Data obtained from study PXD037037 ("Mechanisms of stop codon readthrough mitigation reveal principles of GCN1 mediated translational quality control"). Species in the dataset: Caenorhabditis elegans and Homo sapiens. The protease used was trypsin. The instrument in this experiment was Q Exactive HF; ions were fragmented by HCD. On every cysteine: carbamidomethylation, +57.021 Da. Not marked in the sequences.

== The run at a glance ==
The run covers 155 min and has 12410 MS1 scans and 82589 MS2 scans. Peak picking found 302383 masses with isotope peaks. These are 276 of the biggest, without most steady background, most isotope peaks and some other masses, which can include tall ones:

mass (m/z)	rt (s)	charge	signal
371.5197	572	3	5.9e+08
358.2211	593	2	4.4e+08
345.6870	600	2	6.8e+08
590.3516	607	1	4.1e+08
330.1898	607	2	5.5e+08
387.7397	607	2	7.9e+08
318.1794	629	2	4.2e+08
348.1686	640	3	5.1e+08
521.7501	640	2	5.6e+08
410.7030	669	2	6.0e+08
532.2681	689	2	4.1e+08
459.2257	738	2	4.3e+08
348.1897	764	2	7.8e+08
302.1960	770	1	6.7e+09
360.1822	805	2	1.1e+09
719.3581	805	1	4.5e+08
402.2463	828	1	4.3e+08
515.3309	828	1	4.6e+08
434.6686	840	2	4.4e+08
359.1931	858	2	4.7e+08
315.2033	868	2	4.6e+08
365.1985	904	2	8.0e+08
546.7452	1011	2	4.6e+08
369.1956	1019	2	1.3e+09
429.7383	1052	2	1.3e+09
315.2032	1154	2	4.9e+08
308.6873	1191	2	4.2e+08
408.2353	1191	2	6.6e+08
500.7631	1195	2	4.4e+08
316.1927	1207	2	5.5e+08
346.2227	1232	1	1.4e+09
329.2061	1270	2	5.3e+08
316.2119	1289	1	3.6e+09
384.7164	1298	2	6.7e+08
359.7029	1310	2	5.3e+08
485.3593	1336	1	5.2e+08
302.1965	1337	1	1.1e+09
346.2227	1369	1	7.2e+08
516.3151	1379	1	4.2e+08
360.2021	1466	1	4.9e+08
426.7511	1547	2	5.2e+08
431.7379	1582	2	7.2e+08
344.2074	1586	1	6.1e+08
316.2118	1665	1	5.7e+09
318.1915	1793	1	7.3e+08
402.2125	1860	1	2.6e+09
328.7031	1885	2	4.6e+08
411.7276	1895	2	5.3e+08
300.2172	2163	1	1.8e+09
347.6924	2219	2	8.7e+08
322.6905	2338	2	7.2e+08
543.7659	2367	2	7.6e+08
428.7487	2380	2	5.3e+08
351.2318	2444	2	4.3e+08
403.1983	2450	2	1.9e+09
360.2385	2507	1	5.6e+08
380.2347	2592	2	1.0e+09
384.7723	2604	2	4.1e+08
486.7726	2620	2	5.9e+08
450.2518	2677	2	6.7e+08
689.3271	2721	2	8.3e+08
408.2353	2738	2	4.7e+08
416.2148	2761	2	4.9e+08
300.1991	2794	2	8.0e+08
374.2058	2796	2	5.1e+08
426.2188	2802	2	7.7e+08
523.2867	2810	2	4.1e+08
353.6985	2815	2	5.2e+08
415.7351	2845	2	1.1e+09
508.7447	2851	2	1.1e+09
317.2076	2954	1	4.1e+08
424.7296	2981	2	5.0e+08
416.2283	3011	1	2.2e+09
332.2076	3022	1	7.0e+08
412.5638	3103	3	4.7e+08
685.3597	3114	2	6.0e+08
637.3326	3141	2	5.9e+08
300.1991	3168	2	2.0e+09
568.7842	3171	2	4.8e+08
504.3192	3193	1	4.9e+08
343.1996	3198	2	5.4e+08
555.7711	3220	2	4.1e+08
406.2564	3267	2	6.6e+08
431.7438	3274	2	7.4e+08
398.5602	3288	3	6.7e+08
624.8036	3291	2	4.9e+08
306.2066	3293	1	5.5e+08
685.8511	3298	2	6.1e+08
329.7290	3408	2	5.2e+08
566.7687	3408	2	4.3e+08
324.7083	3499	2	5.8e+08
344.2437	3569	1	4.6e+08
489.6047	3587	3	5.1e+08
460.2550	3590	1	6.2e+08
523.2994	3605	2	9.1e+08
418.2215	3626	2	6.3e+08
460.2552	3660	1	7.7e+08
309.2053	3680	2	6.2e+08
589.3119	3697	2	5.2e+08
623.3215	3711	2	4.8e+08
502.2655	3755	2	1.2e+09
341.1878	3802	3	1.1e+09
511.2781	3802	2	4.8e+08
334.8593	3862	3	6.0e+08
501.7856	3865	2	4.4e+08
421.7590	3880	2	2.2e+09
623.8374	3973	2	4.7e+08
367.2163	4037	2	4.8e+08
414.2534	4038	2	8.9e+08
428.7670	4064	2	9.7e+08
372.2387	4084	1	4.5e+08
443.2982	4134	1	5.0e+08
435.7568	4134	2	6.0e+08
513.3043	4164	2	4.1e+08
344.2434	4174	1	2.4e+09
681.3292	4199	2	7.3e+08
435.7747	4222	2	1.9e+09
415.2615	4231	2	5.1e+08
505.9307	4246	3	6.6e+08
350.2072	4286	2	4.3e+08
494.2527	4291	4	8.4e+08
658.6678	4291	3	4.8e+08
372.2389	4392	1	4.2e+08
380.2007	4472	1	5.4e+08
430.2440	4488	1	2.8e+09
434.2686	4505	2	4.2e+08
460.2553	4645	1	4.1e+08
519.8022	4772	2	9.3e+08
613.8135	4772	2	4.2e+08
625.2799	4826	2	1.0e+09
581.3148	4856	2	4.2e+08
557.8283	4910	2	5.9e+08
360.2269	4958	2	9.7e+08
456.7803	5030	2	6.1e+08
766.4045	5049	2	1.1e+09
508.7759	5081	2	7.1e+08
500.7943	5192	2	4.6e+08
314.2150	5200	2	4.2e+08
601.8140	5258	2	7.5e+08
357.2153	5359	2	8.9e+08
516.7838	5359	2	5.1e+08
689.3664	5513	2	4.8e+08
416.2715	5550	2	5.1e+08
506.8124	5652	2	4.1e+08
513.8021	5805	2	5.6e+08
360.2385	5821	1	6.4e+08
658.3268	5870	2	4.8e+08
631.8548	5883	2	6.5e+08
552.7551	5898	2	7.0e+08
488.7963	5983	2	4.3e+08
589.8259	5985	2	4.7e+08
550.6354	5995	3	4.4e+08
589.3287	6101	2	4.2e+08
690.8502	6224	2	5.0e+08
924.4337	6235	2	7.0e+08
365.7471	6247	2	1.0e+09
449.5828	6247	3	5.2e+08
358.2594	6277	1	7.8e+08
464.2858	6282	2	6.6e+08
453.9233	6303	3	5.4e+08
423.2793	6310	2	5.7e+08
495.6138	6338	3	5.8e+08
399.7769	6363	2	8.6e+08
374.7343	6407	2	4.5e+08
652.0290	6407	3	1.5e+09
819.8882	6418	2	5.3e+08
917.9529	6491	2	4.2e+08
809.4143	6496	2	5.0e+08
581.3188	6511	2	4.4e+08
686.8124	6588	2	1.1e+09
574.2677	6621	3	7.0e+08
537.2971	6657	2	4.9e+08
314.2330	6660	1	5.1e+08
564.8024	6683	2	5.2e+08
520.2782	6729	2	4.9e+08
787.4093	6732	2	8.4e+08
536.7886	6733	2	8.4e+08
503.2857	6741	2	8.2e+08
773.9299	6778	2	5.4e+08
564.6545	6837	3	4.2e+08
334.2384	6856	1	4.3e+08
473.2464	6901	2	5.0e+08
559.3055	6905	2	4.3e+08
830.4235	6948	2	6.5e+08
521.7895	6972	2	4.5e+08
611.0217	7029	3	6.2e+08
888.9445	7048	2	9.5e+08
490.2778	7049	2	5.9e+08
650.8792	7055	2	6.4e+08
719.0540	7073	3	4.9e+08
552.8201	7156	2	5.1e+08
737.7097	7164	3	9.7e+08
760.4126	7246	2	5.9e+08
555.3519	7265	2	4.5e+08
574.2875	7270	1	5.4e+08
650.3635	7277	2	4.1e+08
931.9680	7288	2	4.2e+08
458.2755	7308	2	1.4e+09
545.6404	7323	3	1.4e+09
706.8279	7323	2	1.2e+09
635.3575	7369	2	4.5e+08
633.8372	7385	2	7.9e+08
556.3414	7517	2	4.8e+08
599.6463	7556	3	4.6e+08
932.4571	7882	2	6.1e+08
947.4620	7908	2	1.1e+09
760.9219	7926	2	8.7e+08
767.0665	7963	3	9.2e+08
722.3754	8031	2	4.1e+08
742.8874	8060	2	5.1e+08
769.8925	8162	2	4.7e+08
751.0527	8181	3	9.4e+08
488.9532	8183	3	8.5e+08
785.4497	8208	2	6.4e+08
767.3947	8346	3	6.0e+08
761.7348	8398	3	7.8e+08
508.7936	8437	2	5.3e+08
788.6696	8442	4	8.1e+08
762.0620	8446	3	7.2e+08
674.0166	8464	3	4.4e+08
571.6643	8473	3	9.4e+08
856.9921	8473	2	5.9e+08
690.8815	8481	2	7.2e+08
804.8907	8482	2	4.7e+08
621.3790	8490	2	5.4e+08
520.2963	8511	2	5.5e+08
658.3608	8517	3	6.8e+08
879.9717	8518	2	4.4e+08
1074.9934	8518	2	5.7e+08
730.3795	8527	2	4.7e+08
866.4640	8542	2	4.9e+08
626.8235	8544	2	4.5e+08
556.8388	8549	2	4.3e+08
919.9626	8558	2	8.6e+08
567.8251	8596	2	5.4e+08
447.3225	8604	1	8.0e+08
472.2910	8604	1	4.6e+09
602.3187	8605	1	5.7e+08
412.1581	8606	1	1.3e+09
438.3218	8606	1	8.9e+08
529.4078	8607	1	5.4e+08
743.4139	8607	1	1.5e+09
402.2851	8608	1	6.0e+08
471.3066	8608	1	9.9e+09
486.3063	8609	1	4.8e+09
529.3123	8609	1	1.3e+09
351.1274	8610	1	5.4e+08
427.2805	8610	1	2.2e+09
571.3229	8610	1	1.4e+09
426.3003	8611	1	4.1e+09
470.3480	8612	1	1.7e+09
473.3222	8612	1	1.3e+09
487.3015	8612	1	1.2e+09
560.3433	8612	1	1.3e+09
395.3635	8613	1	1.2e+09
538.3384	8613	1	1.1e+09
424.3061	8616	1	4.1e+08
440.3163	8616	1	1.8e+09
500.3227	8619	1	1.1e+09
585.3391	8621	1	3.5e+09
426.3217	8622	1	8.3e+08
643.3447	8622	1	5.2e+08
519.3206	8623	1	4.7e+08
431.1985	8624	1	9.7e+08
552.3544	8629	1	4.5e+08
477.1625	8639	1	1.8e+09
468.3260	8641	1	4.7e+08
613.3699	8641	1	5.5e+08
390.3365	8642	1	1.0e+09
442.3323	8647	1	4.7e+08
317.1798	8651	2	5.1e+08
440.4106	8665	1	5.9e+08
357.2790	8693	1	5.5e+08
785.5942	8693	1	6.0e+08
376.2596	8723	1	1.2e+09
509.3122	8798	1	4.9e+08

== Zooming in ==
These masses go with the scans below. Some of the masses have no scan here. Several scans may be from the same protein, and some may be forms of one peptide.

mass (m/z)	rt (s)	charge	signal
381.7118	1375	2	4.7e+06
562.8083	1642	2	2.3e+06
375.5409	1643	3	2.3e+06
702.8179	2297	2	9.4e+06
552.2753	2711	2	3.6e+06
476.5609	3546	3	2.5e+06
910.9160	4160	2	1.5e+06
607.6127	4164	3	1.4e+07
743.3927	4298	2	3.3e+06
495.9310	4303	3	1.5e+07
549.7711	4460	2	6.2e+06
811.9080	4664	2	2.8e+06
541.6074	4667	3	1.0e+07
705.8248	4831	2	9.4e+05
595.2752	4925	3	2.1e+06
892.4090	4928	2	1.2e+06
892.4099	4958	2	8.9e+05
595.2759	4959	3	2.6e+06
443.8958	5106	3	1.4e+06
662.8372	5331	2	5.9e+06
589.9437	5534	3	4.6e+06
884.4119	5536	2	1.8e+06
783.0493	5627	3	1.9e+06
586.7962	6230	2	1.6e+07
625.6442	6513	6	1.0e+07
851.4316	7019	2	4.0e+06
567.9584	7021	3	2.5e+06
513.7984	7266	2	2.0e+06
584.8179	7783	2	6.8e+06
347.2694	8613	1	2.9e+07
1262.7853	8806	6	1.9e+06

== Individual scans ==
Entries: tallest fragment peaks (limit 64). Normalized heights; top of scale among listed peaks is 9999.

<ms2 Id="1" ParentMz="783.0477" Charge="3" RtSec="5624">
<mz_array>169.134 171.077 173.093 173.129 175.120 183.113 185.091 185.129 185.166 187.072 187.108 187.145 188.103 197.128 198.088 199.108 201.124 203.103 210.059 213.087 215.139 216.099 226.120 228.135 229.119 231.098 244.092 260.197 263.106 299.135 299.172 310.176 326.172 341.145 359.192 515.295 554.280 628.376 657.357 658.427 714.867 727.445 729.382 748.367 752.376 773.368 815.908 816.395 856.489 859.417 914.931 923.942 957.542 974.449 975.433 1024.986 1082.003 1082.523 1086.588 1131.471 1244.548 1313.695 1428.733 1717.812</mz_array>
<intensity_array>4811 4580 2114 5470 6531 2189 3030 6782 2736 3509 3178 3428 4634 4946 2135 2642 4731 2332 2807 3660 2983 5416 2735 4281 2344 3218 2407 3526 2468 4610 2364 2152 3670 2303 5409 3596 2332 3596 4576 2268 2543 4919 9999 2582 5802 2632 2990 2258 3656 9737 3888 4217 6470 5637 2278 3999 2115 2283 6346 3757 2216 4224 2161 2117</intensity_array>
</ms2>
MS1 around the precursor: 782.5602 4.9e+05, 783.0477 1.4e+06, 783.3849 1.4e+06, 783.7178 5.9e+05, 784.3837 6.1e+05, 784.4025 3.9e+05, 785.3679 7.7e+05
Peak identities:
359.19,y3 +PDK
515.30,y4 +R
628.38,y5 +L
727.45,y6 +V
856.49,y7 +E
957.54,y8 +T
1086.59,y9 +E
1313.70,y12 +GGL
657.36,y12²⁺
1428.73,y13 +D
714.87,y13²⁺
815.91,y15²⁺ +SD
1717.81,y16 +S
859.42,y16²⁺
923.94,y17²⁺ +E
974.45,y18²⁺ +T
1024.99,y19²⁺ +T
1082.00,y20²⁺ +N
185.13,b2 +AL
299.17,b3 +N
914.93,y17-H2O²⁺
1244.55,b13-NH3
228.14,internal GGL
Rank 1: ALNTTESSDDGGLETEVLRPDK, 99%

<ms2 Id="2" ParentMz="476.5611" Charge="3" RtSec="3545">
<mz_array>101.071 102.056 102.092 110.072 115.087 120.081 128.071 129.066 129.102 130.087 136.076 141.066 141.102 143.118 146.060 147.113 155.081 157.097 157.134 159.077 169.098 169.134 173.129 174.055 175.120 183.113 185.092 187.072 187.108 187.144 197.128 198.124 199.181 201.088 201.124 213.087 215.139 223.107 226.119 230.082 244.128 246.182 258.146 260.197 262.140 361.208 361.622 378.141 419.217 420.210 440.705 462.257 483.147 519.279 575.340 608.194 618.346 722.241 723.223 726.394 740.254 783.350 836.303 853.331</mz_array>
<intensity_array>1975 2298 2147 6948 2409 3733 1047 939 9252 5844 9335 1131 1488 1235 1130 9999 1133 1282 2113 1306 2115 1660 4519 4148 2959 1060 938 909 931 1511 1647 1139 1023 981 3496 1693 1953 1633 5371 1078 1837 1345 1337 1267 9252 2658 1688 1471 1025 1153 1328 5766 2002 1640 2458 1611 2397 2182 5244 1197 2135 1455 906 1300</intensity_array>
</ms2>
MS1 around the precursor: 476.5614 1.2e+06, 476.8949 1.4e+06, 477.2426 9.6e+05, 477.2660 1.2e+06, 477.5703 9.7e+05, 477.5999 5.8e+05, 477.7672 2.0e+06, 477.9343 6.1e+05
Peak identities:
147.11,y1 +K
262.14,y2 +D
361.21,y3 +V
462.26,y4 +T
575.34,y5 +L
740.25,b6
853.33,b7 +L
129.10,y1-H2O
130.09,y1-NH3
244.13,y2-H2O
378.14,b3-NH3
608.19,b5-NH3
722.24,b6-H2O
723.22,b6-NH3
361.62,b6-H2O²⁺
836.30,b7-NH3
101.07,a1
483.15,internal HDDD
102.06,imm(E)
110.07,imm(H)
Rank 1: QEHDDDLLTVDK, 99%

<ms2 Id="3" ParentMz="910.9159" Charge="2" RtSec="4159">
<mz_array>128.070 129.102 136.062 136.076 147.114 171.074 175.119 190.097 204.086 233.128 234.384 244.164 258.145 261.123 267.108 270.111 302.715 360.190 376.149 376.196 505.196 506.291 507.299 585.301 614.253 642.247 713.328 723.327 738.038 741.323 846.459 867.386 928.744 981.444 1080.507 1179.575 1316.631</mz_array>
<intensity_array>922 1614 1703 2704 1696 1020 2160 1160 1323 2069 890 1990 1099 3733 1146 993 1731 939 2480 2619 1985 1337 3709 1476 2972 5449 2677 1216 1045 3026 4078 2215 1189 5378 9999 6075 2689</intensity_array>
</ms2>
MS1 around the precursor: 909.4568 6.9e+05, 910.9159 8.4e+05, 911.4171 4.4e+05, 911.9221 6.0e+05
Peak identities:
175.12,y1 +R
376.20,y3 +NS
867.39,y7
981.44,y8 +N
1080.51,y9 +V
1179.58,y10 +V
1316.63,y11 +H
261.12,b2 +PY
376.15,b3 +D
505.20,b4 +E
642.25,b5 +H
741.32,b6 +V
723.33,b12²⁺
233.13,a2
614.25,a5
713.33,a6
267.11,internal EH
136.08,imm(Y)
Rank 1: PYDEHVVNFQTDNSR, 99%

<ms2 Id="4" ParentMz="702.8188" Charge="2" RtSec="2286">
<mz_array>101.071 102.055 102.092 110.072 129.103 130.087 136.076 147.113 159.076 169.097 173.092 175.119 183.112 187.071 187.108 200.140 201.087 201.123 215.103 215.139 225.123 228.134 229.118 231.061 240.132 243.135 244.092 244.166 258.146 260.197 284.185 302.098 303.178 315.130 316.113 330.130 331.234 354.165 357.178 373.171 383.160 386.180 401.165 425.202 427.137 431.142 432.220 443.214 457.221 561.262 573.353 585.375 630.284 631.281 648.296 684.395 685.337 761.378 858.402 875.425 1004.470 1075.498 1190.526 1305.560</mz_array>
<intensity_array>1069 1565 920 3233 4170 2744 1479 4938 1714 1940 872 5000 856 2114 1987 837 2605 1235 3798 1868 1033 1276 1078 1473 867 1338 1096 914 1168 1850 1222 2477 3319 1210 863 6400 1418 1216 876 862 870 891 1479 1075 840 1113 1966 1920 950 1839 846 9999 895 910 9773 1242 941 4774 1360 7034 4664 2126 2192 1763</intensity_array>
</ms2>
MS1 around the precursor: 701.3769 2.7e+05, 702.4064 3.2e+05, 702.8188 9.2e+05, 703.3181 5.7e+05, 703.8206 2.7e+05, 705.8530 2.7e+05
Peak identities:
175.12,y1 +R
303.18,y2 +Q
432.22,y3 +E
561.26,y4 +E
648.30,y5 +S
761.38,y6 +L
875.43,y7 +N
1004.47,y8 +E
1075.50,y9 +A
1190.53,y10 +D
1305.56,y11 +D
215.10,b2 +VD
330.13,b3 +D
401.17,b4 +A
630.28,y5-H2O
858.40,y7-NH3
383.16,b4-H2O
187.11,a2
373.17,a4
159.08,internal DA-CO
173.09,internal AE-CO
183.11,internal LS-H2O
187.07,internal DA
200.14,internal NL-CO
201.09,internal AE
201.12,internal LS
228.13,internal NL
231.06,internal DD
244.09,internal EN
302.10,internal DDA
315.13,internal AEN
316.11,internal DAE
357.18,internal ENL
431.14,internal DDAE
101.07,imm(Q)
102.06,imm(E)
Rank 1: VDDAENLSEEQR, 99%

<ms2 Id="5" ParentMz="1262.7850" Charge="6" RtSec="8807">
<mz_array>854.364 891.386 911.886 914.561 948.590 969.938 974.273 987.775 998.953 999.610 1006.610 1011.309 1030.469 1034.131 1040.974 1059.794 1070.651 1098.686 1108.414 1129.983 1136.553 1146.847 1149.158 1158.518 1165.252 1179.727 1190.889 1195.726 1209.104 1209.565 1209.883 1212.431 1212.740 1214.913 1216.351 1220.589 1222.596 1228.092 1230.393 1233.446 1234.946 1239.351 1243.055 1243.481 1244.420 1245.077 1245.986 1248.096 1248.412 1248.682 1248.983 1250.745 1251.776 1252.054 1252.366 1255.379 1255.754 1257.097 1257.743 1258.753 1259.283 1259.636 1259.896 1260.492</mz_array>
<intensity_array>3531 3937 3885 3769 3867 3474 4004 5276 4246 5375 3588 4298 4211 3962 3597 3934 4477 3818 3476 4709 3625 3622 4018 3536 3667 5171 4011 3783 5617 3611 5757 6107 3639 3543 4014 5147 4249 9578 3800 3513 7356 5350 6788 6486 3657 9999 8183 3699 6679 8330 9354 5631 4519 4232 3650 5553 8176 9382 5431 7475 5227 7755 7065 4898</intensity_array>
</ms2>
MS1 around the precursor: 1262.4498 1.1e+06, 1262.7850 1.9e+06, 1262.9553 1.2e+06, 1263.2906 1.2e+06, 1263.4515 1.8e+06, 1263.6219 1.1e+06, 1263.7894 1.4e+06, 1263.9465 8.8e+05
Peak identities: no ion series assigned
Rank 1: none found

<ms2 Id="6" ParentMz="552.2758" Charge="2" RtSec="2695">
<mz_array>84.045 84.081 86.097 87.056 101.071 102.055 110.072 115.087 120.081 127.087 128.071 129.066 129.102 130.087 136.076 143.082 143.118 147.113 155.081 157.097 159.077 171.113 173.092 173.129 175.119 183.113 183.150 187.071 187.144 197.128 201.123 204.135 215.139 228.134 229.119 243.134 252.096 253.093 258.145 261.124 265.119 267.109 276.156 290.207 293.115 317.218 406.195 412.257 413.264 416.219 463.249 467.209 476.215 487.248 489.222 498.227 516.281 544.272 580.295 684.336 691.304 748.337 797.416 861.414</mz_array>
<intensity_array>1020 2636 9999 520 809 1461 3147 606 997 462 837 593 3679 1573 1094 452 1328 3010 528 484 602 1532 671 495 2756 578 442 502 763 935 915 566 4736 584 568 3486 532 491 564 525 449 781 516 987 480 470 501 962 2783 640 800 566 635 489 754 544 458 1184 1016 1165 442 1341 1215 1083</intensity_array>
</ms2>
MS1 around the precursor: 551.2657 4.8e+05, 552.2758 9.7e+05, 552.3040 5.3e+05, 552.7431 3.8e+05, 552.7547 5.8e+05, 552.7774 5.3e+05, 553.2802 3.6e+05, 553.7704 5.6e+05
Peak identities:
147.11,y1 +K
276.16,y2 +E
487.25,y4 +PN
544.27,y5 +G
691.30,y6 +M[+15.9949]
748.34,y7 +G
861.41,y8 +I
243.13,b2 +IE
129.10,y1-H2O
130.09,y1-NH3
258.15,y2-H2O
684.34,y7-CH4SO
797.42,y8-CH4SO
215.14,a2
84.05,imm(E-H2O)
84.08,imm(K-NH3)
86.10,imm(L/I)
87.06,imm(N)
102.06,imm(E)
Rank 1: IEIGM[+15.9949]GPNEK, 99%

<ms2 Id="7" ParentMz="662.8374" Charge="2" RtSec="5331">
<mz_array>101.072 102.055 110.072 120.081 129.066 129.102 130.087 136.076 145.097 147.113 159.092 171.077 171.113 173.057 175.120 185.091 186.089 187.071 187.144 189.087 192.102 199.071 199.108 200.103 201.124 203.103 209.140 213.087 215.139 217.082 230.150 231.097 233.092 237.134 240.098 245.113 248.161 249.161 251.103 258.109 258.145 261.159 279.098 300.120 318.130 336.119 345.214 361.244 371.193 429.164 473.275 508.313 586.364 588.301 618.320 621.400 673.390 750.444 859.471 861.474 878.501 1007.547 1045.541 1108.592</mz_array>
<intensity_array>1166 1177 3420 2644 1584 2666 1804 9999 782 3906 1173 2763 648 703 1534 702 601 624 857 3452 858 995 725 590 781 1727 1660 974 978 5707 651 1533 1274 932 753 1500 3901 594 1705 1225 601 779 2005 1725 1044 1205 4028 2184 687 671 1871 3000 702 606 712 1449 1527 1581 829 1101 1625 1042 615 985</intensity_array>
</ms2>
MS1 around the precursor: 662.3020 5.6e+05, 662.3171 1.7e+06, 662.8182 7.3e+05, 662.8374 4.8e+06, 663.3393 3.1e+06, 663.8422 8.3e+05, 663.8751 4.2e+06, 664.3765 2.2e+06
Peak identities:
147.11,y1 +K
248.16,y2 +T
361.24,y3 +L
508.31,y4 +F
621.40,y5 +I
750.44,y6 +E
878.50,y7 +Q
1007.55,y8 +E
1108.59,y9 +T
217.08,b2 +TD
318.13,b3 +T
129.10,y1-H2O
130.09,y1-NH3
230.15,y2-H2O
861.47,y7-NH3
199.07,b2-H2O
300.12,b3-H2O
429.16,b4-H2O
189.09,a2
371.19,internal QEI
101.07,imm(Q)
102.06,imm(E)
120.08,imm(F)
Rank 1: TDTEQEIFLTK, 99%

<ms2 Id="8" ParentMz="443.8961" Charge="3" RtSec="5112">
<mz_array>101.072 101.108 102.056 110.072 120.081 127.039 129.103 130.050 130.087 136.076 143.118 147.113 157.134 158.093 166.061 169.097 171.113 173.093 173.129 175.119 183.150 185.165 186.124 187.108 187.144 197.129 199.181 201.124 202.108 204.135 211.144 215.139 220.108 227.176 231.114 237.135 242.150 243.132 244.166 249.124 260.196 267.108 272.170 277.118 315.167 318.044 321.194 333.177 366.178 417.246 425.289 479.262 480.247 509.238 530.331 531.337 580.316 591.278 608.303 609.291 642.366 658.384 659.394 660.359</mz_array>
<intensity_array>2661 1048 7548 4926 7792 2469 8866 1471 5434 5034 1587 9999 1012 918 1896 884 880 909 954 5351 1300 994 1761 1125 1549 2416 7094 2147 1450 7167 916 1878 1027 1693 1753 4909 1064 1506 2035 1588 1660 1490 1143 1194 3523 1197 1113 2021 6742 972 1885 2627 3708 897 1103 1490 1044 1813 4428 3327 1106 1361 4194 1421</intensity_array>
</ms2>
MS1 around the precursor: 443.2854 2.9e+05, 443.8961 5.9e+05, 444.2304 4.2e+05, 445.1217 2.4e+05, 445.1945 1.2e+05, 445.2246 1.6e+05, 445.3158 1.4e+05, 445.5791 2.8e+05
Peak identities:
147.11,y1 +K
204.14,y2 +G
333.18,y3 +E
480.25,y4 +F
609.29,y5 +E
237.14,b2 +VH
366.18,b3 +E
479.26,b4 +L
608.30,b5 +E
129.10,y1-H2O
130.09,y1-NH3
186.12,y2-H2O
187.11,y2-NH3
315.17,y3-H2O
591.28,y5-H2O
215.14,internal EL-CO
243.13,internal EL
249.12,internal EF-CO
267.11,internal HE
277.12,internal EF
509.24,internal HELE
101.11,imm(K)
102.06,imm(E)
110.07,imm(H)
120.08,imm(F)
Rank 1: VHELEIEFEGK, 99%

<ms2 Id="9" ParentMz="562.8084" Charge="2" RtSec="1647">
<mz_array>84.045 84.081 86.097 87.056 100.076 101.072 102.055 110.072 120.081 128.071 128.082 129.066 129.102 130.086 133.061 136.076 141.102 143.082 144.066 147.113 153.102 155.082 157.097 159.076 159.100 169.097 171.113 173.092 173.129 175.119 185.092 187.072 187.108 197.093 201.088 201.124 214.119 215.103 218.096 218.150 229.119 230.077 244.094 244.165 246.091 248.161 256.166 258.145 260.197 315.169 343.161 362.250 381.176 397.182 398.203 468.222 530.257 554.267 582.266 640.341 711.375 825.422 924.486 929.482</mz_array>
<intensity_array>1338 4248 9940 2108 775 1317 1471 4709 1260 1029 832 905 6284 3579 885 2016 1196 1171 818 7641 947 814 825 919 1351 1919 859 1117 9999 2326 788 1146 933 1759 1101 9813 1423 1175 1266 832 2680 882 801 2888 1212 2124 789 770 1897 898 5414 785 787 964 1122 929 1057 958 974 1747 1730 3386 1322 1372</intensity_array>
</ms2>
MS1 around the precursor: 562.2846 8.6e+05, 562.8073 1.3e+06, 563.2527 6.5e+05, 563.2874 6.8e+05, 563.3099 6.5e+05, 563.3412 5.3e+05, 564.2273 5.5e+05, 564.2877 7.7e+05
Peak identities:
147.11,y1 +K
244.17,y2 +P
640.34,y6
711.38,y7 +A
825.42,y8 +N
924.49,y9 +V
201.12,b2 +SL
129.10,y1-H2O
130.09,y1-NH3
173.13,a2
155.08,internal AT-H2O
159.08,internal TG
173.09,internal AT
214.12,internal VN
397.18,internal TTGH
84.08,imm(K-NH3)
86.10,imm(L/I)
87.06,imm(N)
110.07,imm(H)
Rank 1: SLVNATTGHPK, 99%

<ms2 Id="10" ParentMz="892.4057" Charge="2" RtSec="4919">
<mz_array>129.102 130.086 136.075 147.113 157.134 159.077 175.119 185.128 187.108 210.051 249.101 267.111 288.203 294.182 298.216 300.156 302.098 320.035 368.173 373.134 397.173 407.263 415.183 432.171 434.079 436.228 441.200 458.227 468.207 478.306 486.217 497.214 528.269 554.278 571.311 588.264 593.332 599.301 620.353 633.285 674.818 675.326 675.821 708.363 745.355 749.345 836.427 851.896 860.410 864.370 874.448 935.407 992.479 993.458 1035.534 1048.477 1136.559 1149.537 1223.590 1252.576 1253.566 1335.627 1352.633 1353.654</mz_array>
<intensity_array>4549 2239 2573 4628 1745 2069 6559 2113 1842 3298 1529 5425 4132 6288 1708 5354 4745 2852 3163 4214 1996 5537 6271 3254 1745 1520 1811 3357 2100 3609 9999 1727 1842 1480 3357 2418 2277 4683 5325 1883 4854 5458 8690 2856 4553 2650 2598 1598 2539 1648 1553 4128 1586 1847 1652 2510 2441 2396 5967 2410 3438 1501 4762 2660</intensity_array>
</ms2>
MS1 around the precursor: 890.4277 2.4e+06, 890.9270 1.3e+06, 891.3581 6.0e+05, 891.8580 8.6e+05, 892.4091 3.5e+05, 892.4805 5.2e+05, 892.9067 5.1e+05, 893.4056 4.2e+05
Peak identities:
175.12,y1 +R
436.23,y3 +FN
620.35,y5 +AL
836.43,y7 +TD
1035.53,y9 +QA
1136.56,y10 +T
1223.59,y11 +S
1352.63,y12 +E
745.36,y13²⁺ +H
432.17,b3 +M[+15.9949]FH
1335.63,y12-NH3
368.17,b3-CH4SO
497.21,b4-CH4SO
267.11,a2
860.41,prec-CH4SO²⁺
300.16,internal DAL
Rank 1: M[+15.9949]FHESTQATDALFNR, 99%

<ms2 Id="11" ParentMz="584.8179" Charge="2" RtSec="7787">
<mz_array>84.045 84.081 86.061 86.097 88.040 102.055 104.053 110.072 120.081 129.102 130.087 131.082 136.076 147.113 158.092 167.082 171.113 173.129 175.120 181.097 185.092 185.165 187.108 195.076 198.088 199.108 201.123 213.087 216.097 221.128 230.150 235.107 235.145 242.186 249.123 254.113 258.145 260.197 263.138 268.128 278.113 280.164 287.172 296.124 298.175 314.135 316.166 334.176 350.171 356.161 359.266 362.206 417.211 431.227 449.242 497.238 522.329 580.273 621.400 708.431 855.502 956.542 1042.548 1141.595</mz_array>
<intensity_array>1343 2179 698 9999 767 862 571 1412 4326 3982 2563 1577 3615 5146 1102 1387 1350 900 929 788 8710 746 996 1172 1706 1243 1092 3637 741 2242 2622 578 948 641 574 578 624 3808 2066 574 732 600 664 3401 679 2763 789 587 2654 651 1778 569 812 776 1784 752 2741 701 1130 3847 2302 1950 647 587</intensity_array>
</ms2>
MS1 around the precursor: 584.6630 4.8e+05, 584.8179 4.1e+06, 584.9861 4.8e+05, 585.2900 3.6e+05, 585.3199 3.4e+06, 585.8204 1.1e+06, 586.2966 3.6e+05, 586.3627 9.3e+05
Peak identities:
147.11,y1 +K
260.20,y2 +L
359.27,y3 +V
522.33,y4 +Y
621.40,y5 +V
708.43,y6 +S
855.50,y7 +F
956.54,y8 +T
213.09,b2 +DP
314.14,b3 +T
129.10,y1-H2O
130.09,y1-NH3
242.19,y2-H2O
195.08,b2-H2O
296.12,b3-H2O
88.04,a1
185.09,a2
171.11,internal PT-CO
181.10,internal PT-H2O
187.11,internal SV
199.11,internal PT
221.13,internal TF-CO
235.11,internal FS
235.15,internal VY-CO
249.12,internal TF
263.14,internal VY
316.17,internal FSV-H2O
334.18,internal FSV
350.17,internal SVY
362.21,internal VYV
449.24,internal SVYV
497.24,internal FSVY
84.08,imm(K-NH3)
86.10,imm(L/I)
120.08,imm(F)
136.08,imm(Y)
Rank 1: DPTFSVYVLK, 99%

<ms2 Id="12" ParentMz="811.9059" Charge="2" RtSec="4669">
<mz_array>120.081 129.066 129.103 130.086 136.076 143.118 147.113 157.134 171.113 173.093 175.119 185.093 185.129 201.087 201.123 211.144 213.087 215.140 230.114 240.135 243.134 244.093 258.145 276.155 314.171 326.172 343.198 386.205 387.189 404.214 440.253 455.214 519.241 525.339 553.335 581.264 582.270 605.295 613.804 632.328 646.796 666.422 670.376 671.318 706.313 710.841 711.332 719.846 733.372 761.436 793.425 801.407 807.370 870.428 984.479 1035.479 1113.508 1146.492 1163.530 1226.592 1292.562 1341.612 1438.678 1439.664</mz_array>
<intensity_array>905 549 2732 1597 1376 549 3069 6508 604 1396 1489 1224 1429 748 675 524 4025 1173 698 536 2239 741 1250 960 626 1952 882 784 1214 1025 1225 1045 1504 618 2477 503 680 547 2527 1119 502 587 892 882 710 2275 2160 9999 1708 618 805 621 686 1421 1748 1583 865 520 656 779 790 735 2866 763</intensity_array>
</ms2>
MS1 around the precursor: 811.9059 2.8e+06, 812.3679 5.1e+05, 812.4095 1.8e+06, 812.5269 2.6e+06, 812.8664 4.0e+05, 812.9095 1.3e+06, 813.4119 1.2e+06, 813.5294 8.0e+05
Peak identities:
147.11,y1 +K
276.16,y2 +E
404.21,y3 +Q
519.24,y4 +D
632.33,y5 +L
733.37,y6 +T
870.43,y7 +H
984.48,y8 +N
1113.51,y9 +E
1226.59,y10 +L
613.80,y10²⁺
1341.61,y11 +D
671.32,y11²⁺
1438.68,y12 +P
719.85,y12²⁺
185.13,b2 +AI
129.10,y1-H2O
130.09,y1-NH3
258.15,y2-H2O
386.21,y3-H2O
387.19,y3-NH3
605.30,y10-NH3²⁺
710.84,y12-H2O²⁺
711.33,y12-NH3²⁺
157.13,a2
185.09,internal PD-CO
211.14,internal IP
213.09,internal PD
215.14,internal TL
243.13,internal LE
244.09,internal EN
326.17,internal IPD
455.21,internal PDLE
706.31,internal PDLENH
Rank 1: AIPDLENHTLDQEK, 99%

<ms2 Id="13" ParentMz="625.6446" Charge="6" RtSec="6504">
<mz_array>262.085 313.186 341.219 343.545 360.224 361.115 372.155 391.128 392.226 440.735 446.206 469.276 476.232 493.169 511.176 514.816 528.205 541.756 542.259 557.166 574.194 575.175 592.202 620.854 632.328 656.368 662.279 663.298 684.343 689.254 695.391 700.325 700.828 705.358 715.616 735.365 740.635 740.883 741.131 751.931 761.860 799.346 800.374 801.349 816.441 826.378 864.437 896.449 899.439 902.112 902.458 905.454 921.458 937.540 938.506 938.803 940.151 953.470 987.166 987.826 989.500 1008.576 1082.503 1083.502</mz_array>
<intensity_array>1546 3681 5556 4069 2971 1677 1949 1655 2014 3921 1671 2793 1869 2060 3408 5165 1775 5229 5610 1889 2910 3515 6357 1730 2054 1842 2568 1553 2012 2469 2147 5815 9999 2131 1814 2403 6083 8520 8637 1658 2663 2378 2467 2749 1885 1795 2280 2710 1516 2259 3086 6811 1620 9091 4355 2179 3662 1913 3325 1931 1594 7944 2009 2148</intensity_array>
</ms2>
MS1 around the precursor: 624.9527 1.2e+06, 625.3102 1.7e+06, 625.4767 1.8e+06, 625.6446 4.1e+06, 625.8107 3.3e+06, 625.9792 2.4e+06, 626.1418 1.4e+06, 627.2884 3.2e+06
Peak identities: no ion series assigned
Rank 1: no reliable match

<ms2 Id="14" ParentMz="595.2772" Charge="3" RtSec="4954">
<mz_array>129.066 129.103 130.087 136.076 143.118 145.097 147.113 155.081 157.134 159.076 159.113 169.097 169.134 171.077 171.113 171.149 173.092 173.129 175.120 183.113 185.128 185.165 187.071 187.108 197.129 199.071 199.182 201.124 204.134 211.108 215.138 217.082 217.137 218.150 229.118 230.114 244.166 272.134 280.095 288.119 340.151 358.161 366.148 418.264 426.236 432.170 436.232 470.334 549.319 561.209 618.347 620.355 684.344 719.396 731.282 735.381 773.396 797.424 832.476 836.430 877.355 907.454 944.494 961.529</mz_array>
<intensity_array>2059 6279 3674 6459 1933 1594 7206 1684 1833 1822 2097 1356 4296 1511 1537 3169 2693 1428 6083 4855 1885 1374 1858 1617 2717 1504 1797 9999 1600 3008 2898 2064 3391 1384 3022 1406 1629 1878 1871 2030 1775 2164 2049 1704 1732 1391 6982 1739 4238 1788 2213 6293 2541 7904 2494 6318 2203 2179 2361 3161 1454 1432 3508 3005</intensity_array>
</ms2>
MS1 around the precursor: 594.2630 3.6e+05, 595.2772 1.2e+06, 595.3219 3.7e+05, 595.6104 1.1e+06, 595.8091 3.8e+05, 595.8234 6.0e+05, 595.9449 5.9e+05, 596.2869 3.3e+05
The same neutral mass as scan 10, at another charge. Recurring here: that scan's b3, y1, y3, y5 and y7.
Peak identities:
175.12,y1 +R
436.23,y3 +FN
549.32,y4 +L
620.36,y5 +A
735.38,y6 +D
836.43,y7 +T
432.17,b3 +M[+15.9949]FH
561.21,b4 +E
877.36,b7 +STQ
272.13,y2-NH3
731.28,b6-H2O
366.15,b6-H2O²⁺
288.12,internal ATD
Rank 1: M[+15.9949]FHESTQATDALFNR, 99%

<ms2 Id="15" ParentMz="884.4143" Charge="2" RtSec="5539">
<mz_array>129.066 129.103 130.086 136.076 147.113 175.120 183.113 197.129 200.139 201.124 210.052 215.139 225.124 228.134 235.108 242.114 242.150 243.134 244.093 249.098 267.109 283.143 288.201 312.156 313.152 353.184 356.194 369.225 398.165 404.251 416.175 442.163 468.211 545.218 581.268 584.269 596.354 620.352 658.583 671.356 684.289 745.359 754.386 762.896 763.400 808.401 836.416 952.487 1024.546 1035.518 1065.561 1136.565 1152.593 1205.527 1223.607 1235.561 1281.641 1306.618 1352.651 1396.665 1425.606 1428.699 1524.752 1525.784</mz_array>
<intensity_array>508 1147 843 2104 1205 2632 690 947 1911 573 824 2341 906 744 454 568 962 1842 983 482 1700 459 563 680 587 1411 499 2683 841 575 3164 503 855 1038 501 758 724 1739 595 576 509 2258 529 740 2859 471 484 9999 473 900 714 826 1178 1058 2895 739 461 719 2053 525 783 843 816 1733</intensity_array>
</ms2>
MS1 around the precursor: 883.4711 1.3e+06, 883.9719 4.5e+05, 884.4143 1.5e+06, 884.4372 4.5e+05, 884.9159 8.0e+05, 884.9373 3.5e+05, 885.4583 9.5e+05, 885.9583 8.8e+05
Compared with scan 10, the neutral mass is about 15.98 Da lighter. Shared peaks include that scan's y1, y5, y7, y9, y10, y11, y12 and y13²⁺.
Peak identities:
175.12,y1 +R
620.35,y5
836.42,y7 +TD
1035.52,y9 +QA
1136.57,y10 +T
1223.61,y11 +S
1352.65,y12 +E
745.36,y13²⁺ +H
416.18,b3 +MFH
545.22,b4 +E
398.17,b3-H2O
Rank 1: MFHESTQATDALFNR, 99%

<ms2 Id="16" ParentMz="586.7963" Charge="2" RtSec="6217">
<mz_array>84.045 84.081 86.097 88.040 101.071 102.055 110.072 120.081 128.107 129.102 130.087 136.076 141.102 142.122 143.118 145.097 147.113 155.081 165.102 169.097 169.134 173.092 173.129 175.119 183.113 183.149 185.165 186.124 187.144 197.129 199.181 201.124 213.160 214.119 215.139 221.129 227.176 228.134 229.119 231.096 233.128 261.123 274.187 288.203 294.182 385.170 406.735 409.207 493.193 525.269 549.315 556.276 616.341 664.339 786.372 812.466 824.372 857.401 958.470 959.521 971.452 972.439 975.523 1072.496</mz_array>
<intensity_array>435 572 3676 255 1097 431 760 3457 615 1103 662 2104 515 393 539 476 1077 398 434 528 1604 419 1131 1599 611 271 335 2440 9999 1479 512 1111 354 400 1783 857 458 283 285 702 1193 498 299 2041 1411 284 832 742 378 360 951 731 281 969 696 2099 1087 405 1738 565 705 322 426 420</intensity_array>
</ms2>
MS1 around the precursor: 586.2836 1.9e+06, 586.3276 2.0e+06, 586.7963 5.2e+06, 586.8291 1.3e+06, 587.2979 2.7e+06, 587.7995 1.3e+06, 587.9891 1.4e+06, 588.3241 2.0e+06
Peak identities:
147.11,y1 +K
294.18,y2 +F
409.21,y3 +D
556.28,y4 +F
786.37,y6 +TE
857.40,y7 +A
958.47,y8 +T
215.14,b2 +TI
129.10,y1-H2O
130.09,y1-NH3
385.17,y6-NH3²⁺
197.13,b2-H2O
187.14,a2
145.10,internal TA-CO
155.08,internal TA-H2O
173.09,internal TA
231.10,internal TE
493.19,internal TEFD
84.05,imm(E-H2O)
84.08,imm(K-NH3)
86.10,imm(L/I)
88.04,imm(D)
102.06,imm(E)
120.08,imm(F)
Rank 1: TITATEFDFK, 99%

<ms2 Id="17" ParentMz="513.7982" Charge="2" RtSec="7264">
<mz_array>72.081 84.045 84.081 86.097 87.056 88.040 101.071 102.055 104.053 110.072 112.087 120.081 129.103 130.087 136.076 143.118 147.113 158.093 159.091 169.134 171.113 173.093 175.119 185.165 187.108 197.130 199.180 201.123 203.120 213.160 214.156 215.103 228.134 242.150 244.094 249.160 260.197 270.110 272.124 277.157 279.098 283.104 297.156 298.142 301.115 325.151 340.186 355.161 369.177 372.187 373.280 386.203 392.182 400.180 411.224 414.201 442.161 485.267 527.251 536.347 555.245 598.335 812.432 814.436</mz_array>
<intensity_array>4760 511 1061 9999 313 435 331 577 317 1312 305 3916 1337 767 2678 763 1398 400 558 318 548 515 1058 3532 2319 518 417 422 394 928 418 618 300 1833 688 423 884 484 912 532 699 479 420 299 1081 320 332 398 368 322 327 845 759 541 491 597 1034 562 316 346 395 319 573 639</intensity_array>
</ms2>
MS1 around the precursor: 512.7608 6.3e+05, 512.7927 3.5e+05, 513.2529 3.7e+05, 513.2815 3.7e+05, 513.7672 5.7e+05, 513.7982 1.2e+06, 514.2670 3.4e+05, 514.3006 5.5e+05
Peak identities:
147.11,y1 +K
260.20,y2 +L
373.28,y3 +L
536.35,y4 +Y
814.44,y6 +YD
213.16,b2 +VL
129.10,y1-H2O
130.09,y1-NH3
185.17,a2
249.16,internal LY-CO
277.16,internal LY
279.10,internal YD
392.18,internal LYD
442.16,internal YDY
555.25,internal LYDY
72.08,imm(V)
84.08,imm(K-NH3)
86.10,imm(L/I)
88.04,imm(D)
136.08,imm(Y)
Rank 1: VLYDYLLK, 99%

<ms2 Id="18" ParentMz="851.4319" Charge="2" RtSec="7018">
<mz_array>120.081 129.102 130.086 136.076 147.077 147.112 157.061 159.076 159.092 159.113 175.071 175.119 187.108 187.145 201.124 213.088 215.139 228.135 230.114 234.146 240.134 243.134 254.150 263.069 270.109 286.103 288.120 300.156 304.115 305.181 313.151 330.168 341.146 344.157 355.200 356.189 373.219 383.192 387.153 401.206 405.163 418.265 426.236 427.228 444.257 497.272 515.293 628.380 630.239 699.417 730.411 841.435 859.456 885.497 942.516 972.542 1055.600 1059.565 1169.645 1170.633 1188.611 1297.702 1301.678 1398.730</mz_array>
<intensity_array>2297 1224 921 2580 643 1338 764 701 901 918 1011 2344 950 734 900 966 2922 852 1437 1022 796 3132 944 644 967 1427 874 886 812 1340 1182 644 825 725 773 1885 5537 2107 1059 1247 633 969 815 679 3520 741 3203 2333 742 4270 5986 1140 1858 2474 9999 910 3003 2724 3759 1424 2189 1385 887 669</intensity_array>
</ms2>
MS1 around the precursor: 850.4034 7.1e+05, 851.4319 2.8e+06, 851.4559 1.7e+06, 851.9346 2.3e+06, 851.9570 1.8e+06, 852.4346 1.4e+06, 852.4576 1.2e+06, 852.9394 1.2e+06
Peak identities:
175.12,y1 +R
373.22,y3 +PT
444.26,y4 +A
515.29,y5 +A
628.38,y6 +L
699.42,y7 +A
885.50,y8 +W
942.52,y9 +G
1055.60,y10 +L
1169.65,y11 +N
1297.70,y12 +Q
175.07,b2 +SS
304.12,b3 +E
405.16,b4 +T
356.19,y3-NH3
427.23,y4-NH3
157.06,b2-H2O
286.10,b3-H2O
387.15,b4-H2O
630.24,b6-NH3
147.08,a2
228.14,internal NL
230.11,internal TQ
240.13,internal AAP
344.16,internal TQN
159.09,imm(W)
Rank 1: SSETQNLGWALAAPTR, 99%
Probable second peptide in the scan: LEGTLESLEPSQLASK (2+, m/z 851.45): y1 147.11, y2 234.15, b2 243.13, b3 300.16, y3 305.18, b4 401.21, y4 418.27, y7 730.41, y8 859.46, y9 972.54, y10 1059.57, y11 1188.61

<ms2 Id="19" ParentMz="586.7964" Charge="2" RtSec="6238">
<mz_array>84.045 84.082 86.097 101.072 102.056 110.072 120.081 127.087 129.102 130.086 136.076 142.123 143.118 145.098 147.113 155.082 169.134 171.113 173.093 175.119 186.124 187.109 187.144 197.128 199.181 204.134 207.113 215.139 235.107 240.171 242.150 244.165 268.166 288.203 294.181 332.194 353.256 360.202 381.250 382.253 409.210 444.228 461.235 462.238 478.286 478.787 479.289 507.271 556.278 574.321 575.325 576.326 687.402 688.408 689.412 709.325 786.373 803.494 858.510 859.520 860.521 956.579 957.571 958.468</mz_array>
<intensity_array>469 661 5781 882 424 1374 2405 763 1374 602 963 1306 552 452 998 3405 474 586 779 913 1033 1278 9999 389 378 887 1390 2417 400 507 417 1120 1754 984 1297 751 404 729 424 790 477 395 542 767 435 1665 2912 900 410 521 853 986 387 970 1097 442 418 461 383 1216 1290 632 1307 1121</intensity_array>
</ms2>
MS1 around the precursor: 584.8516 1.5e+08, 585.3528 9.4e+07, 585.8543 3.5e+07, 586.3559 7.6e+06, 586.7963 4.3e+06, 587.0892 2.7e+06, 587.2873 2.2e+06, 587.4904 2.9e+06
The same precursor as scan 16 and at about the same time. Recurring here: scan 16's b2, y1, y2, y3, y4, y6 and y8.
Peak identities:
147.11,y1 +K
294.18,y2 +F
409.21,y3 +D
556.28,y4 +F
786.37,y6 +TE
958.47,y8 +TA
215.14,b2 +TI
129.10,y1-H2O
130.09,y1-NH3
197.13,b2-H2O
187.14,a2
84.05,imm(E-H2O)
84.08,imm(K-NH3)
86.10,imm(L/I)
102.06,imm(E)
120.08,imm(F)
Rank 1: TITATEFDFK, 99%

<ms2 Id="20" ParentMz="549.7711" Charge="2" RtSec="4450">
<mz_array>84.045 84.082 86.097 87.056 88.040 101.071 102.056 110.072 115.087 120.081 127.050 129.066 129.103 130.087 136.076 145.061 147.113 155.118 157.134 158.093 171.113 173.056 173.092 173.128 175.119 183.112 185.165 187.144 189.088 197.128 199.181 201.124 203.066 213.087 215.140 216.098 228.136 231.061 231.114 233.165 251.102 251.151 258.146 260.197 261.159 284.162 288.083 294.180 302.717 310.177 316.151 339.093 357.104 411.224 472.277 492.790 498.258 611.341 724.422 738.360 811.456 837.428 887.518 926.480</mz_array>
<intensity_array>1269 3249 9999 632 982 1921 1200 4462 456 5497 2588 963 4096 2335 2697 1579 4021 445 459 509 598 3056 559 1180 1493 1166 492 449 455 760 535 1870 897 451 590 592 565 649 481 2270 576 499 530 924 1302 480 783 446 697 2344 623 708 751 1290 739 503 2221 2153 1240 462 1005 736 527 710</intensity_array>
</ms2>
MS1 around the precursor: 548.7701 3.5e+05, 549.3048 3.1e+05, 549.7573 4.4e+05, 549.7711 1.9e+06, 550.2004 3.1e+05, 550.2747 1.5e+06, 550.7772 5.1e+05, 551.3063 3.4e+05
Peak identities:
147.11,y1 +K
310.18,y2 +Y
411.22,y3 +T
498.26,y4 +S
611.34,y5 +L
724.42,y6 +L
811.46,y7 +S
926.48,y8 +D
173.06,b2 +GD
288.08,b3 +D
129.10,y1-H2O
130.09,y1-NH3
357.10,b4-H2O
145.06,a2
316.15,internal DSL
84.08,imm(K-NH3)
86.10,imm(L/I)
88.04,imm(D)
136.08,imm(Y)
Rank 1: GDDSLLSTYK, 99%

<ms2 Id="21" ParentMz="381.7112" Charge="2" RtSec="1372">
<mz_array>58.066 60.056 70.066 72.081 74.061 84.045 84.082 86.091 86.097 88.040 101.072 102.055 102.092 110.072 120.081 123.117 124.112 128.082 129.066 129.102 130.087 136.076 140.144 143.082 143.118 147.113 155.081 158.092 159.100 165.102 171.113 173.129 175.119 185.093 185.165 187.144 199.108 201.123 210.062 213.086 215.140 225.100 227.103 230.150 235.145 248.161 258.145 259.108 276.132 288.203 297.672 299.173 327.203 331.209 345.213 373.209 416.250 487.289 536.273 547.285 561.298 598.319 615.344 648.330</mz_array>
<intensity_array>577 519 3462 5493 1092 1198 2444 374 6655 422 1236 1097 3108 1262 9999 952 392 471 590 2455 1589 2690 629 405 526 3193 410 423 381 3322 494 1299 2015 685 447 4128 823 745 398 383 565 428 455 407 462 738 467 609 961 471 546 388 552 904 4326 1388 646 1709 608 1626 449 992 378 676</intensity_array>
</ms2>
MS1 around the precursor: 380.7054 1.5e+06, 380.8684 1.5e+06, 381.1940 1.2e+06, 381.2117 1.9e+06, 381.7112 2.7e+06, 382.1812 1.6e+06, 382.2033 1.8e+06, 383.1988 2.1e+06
Peak identities:
147.11,y1 +K
248.16,y2 +T
345.21,y3 +P
416.25,y4 +A
487.29,y5 +A
615.34,y6 +Q
276.13,b2 +FQ
129.10,y1-H2O
130.09,y1-NH3
230.15,y2-H2O
327.20,y3-H2O
235.15,y5-H2O²⁺
598.32,y6-NH3
299.17,y6-H2O²⁺
259.11,b2-NH3
70.07,imm(P)
74.06,imm(T)
84.05,imm(Q-NH3)
84.08,imm(K-NH3)
101.07,imm(Q)
120.08,imm(F)
Rank 1: FQAAPTK, 99%

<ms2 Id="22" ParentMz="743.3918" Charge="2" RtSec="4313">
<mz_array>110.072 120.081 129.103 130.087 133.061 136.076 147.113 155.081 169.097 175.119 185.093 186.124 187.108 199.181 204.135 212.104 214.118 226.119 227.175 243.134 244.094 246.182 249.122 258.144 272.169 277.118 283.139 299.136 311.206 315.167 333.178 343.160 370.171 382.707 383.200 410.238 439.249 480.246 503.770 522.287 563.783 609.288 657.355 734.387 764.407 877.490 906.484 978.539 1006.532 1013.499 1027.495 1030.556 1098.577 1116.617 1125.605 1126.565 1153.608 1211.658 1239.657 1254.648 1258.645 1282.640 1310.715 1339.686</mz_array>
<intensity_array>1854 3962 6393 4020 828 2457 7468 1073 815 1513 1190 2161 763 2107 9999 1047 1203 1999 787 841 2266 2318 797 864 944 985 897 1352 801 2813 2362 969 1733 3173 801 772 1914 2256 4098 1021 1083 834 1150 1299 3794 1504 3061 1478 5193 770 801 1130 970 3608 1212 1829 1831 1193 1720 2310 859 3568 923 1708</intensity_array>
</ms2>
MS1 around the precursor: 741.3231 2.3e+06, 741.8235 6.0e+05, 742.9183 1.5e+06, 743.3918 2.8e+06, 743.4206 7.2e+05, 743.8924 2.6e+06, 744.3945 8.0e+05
Relative to scan 8, this peptide measures about 156.10 Da heavier. Recurring here: that scan's y1, y2, y3, y4 and y5. Moved by the same mass: that scan's b5 to 764.41 (b6 here).
Peak identities:
147.11,y1 +K
204.14,y2 +G
333.18,y3 +E
480.25,y4 +F
609.29,y5 +E
764.41,b6
382.71,b6²⁺
877.49,b7 +I
439.25,b7²⁺
1006.53,b8 +E
503.77,b8²⁺
1153.61,b9 +F
1282.64,b10 +E
129.10,y1-H2O
130.09,y1-NH3
186.12,y2-H2O
187.11,y2-NH3
315.17,y3-H2O
978.54,a8
1125.61,a9
1254.65,a10
734.39,prec-H2O²⁺
243.13,internal EL
249.12,internal EF-CO
277.12,internal EF
110.07,imm(H)
120.08,imm(F)
Rank 1: RVHELEIEFEGK, 99%

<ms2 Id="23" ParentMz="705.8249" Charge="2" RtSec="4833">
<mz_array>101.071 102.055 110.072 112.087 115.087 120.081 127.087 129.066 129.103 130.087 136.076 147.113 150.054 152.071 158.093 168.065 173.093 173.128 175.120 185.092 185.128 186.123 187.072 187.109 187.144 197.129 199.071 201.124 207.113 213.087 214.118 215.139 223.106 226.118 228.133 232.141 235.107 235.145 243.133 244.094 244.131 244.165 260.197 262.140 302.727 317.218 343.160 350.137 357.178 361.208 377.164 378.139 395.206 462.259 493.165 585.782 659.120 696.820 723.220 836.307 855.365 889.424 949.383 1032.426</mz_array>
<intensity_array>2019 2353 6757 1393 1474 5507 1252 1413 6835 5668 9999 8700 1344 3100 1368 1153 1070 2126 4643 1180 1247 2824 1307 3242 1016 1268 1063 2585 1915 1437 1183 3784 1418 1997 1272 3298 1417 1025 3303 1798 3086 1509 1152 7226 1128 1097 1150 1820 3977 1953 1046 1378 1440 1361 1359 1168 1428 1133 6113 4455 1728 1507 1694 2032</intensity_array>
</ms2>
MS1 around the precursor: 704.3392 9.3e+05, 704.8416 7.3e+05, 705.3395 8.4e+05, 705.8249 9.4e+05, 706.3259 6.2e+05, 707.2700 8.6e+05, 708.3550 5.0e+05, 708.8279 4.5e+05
Compared with scan 2, the neutral mass is about 17.03 Da lighter. Recurring here: scan 2's y1, y2, y3 and y4. Shifted by that mass: scan 2's b6 to 723.22, b7 to 836.31.
Peak identities:
147.11,y1 +K
262.14,y2 +D
361.21,y3 +V
462.26,y4 +T
585.78,y10²⁺
378.14,b3 +[-17.0265]-QEH
493.17,b4 +D
723.22,b6 +DD
836.31,b7 +L
949.38,b8 +L
129.10,y1-H2O
130.09,y1-NH3
244.13,y2-H2O
1032.43,b9-H2O
213.09,a2
696.82,prec-H2O²⁺
101.07,imm(Q)
102.06,imm(E)
110.07,imm(H)
Rank 1: [-17.0265]-QEHDDDLLTVDK, 99%

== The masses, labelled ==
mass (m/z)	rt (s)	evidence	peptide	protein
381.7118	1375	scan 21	FQAAPTK	tpp-2
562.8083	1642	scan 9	SLVNATTGHPK	formate--tetrahydrofolate ligase (Q21284)
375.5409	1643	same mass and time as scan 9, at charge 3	SLVNATTGHPK	formate--tetrahydrofolate ligase (Q21284)
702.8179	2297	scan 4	VDDAENLSEEQR	formate--tetrahydrofolate ligase (Q21284)
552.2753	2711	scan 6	IEIGM[+15.9949]GPNEK	formate--tetrahydrofolate ligase (Q21284)
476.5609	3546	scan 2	QEHDDDLLTVDK	tpp-2
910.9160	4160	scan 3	PYDEHVVNFQTDNSR	C18H7.11
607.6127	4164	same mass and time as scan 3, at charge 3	PYDEHVVNFQTDNSR	C18H7.11
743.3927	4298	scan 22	RVHELEIEFEGK	nap-1
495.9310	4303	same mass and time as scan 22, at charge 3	RVHELEIEFEGK	nap-1
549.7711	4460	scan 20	GDDSLLSTYK	cec-4
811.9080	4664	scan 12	AIPDLENHTLDQEK	cec-4
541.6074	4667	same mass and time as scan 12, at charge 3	AIPDLENHTLDQEK	cec-4
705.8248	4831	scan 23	[-17.0265]-QEHDDDLLTVDK	tpp-2
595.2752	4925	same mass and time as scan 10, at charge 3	M[+15.9949]FHESTQATDALFNR	formate--tetrahydrofolate ligase (Q21284)
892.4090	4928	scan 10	M[+15.9949]FHESTQATDALFNR	formate--tetrahydrofolate ligase (Q21284)
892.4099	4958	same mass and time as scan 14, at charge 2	M[+15.9949]FHESTQATDALFNR	formate--tetrahydrofolate ligase (Q21284)
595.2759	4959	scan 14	M[+15.9949]FHESTQATDALFNR	formate--tetrahydrofolate ligase (Q21284)
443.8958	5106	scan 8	VHELEIEFEGK	nap-1
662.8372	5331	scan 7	TDTEQEIFLTK	tpp-2
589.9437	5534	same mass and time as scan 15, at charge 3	MFHESTQATDALFNR	formate--tetrahydrofolate ligase (Q21284)
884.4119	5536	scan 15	MFHESTQATDALFNR	formate--tetrahydrofolate ligase (Q21284)
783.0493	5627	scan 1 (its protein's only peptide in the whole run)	ALNTTESSDDGGLETEVLRPDK	Transmembrane protein 144 homolog (O01810) (rests on one peptide)
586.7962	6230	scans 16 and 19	TITATEFDFK	cec-4
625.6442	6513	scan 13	not assigned	-
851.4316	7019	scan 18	SSETQNLGWALAAPTR	C18H7.11
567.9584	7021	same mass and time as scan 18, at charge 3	SSETQNLGWALAAPTR	C18H7.11
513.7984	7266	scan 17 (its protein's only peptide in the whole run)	VLYDYLLK	Glycosyltransferase family 92 protein (Q20081) (rests on one peptide)
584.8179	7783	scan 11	DPTFSVYVLK	C18H7.11
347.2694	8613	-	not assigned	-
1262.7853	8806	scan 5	not assigned	-

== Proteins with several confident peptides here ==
- Scans 2, 7, 21 and 23: 3 peptides of Tripeptidyl-peptidase 2 (tpp-2, Q09541). These scans cover residues 68-78, 829-835 and 1164-1175 of its 1374 residues.
- Scans 3, 11 and 18: 3 peptides of CUB_2 domain-containing protein (C18H7.11, Q4R118). These scans cover residues 118-127, 264-278 and 308-323 of its 404 residues.
- Scans 4, 6, 9, 10, 14 and 15: 4 peptides of formate--tetrahydrofolate ligase (CELE_K07E3.4, Q21284). These scans cover residues 165-179, 207-218, 247-256 and 505-515 of its 640 residues.
- Scans 8 and 22: 2 peptides of Nucleosome assembly protein 1-like 1 (nap-1, Q19007). These scans cover residues 50-61 of its 316 residues.
- Scans 12, 16, 19 and 20: 3 peptides of Chromo domain-containing protein cec-4 (cec-4, Q19972). These scans cover residues 54-73 and 213-226 of its 270 residues.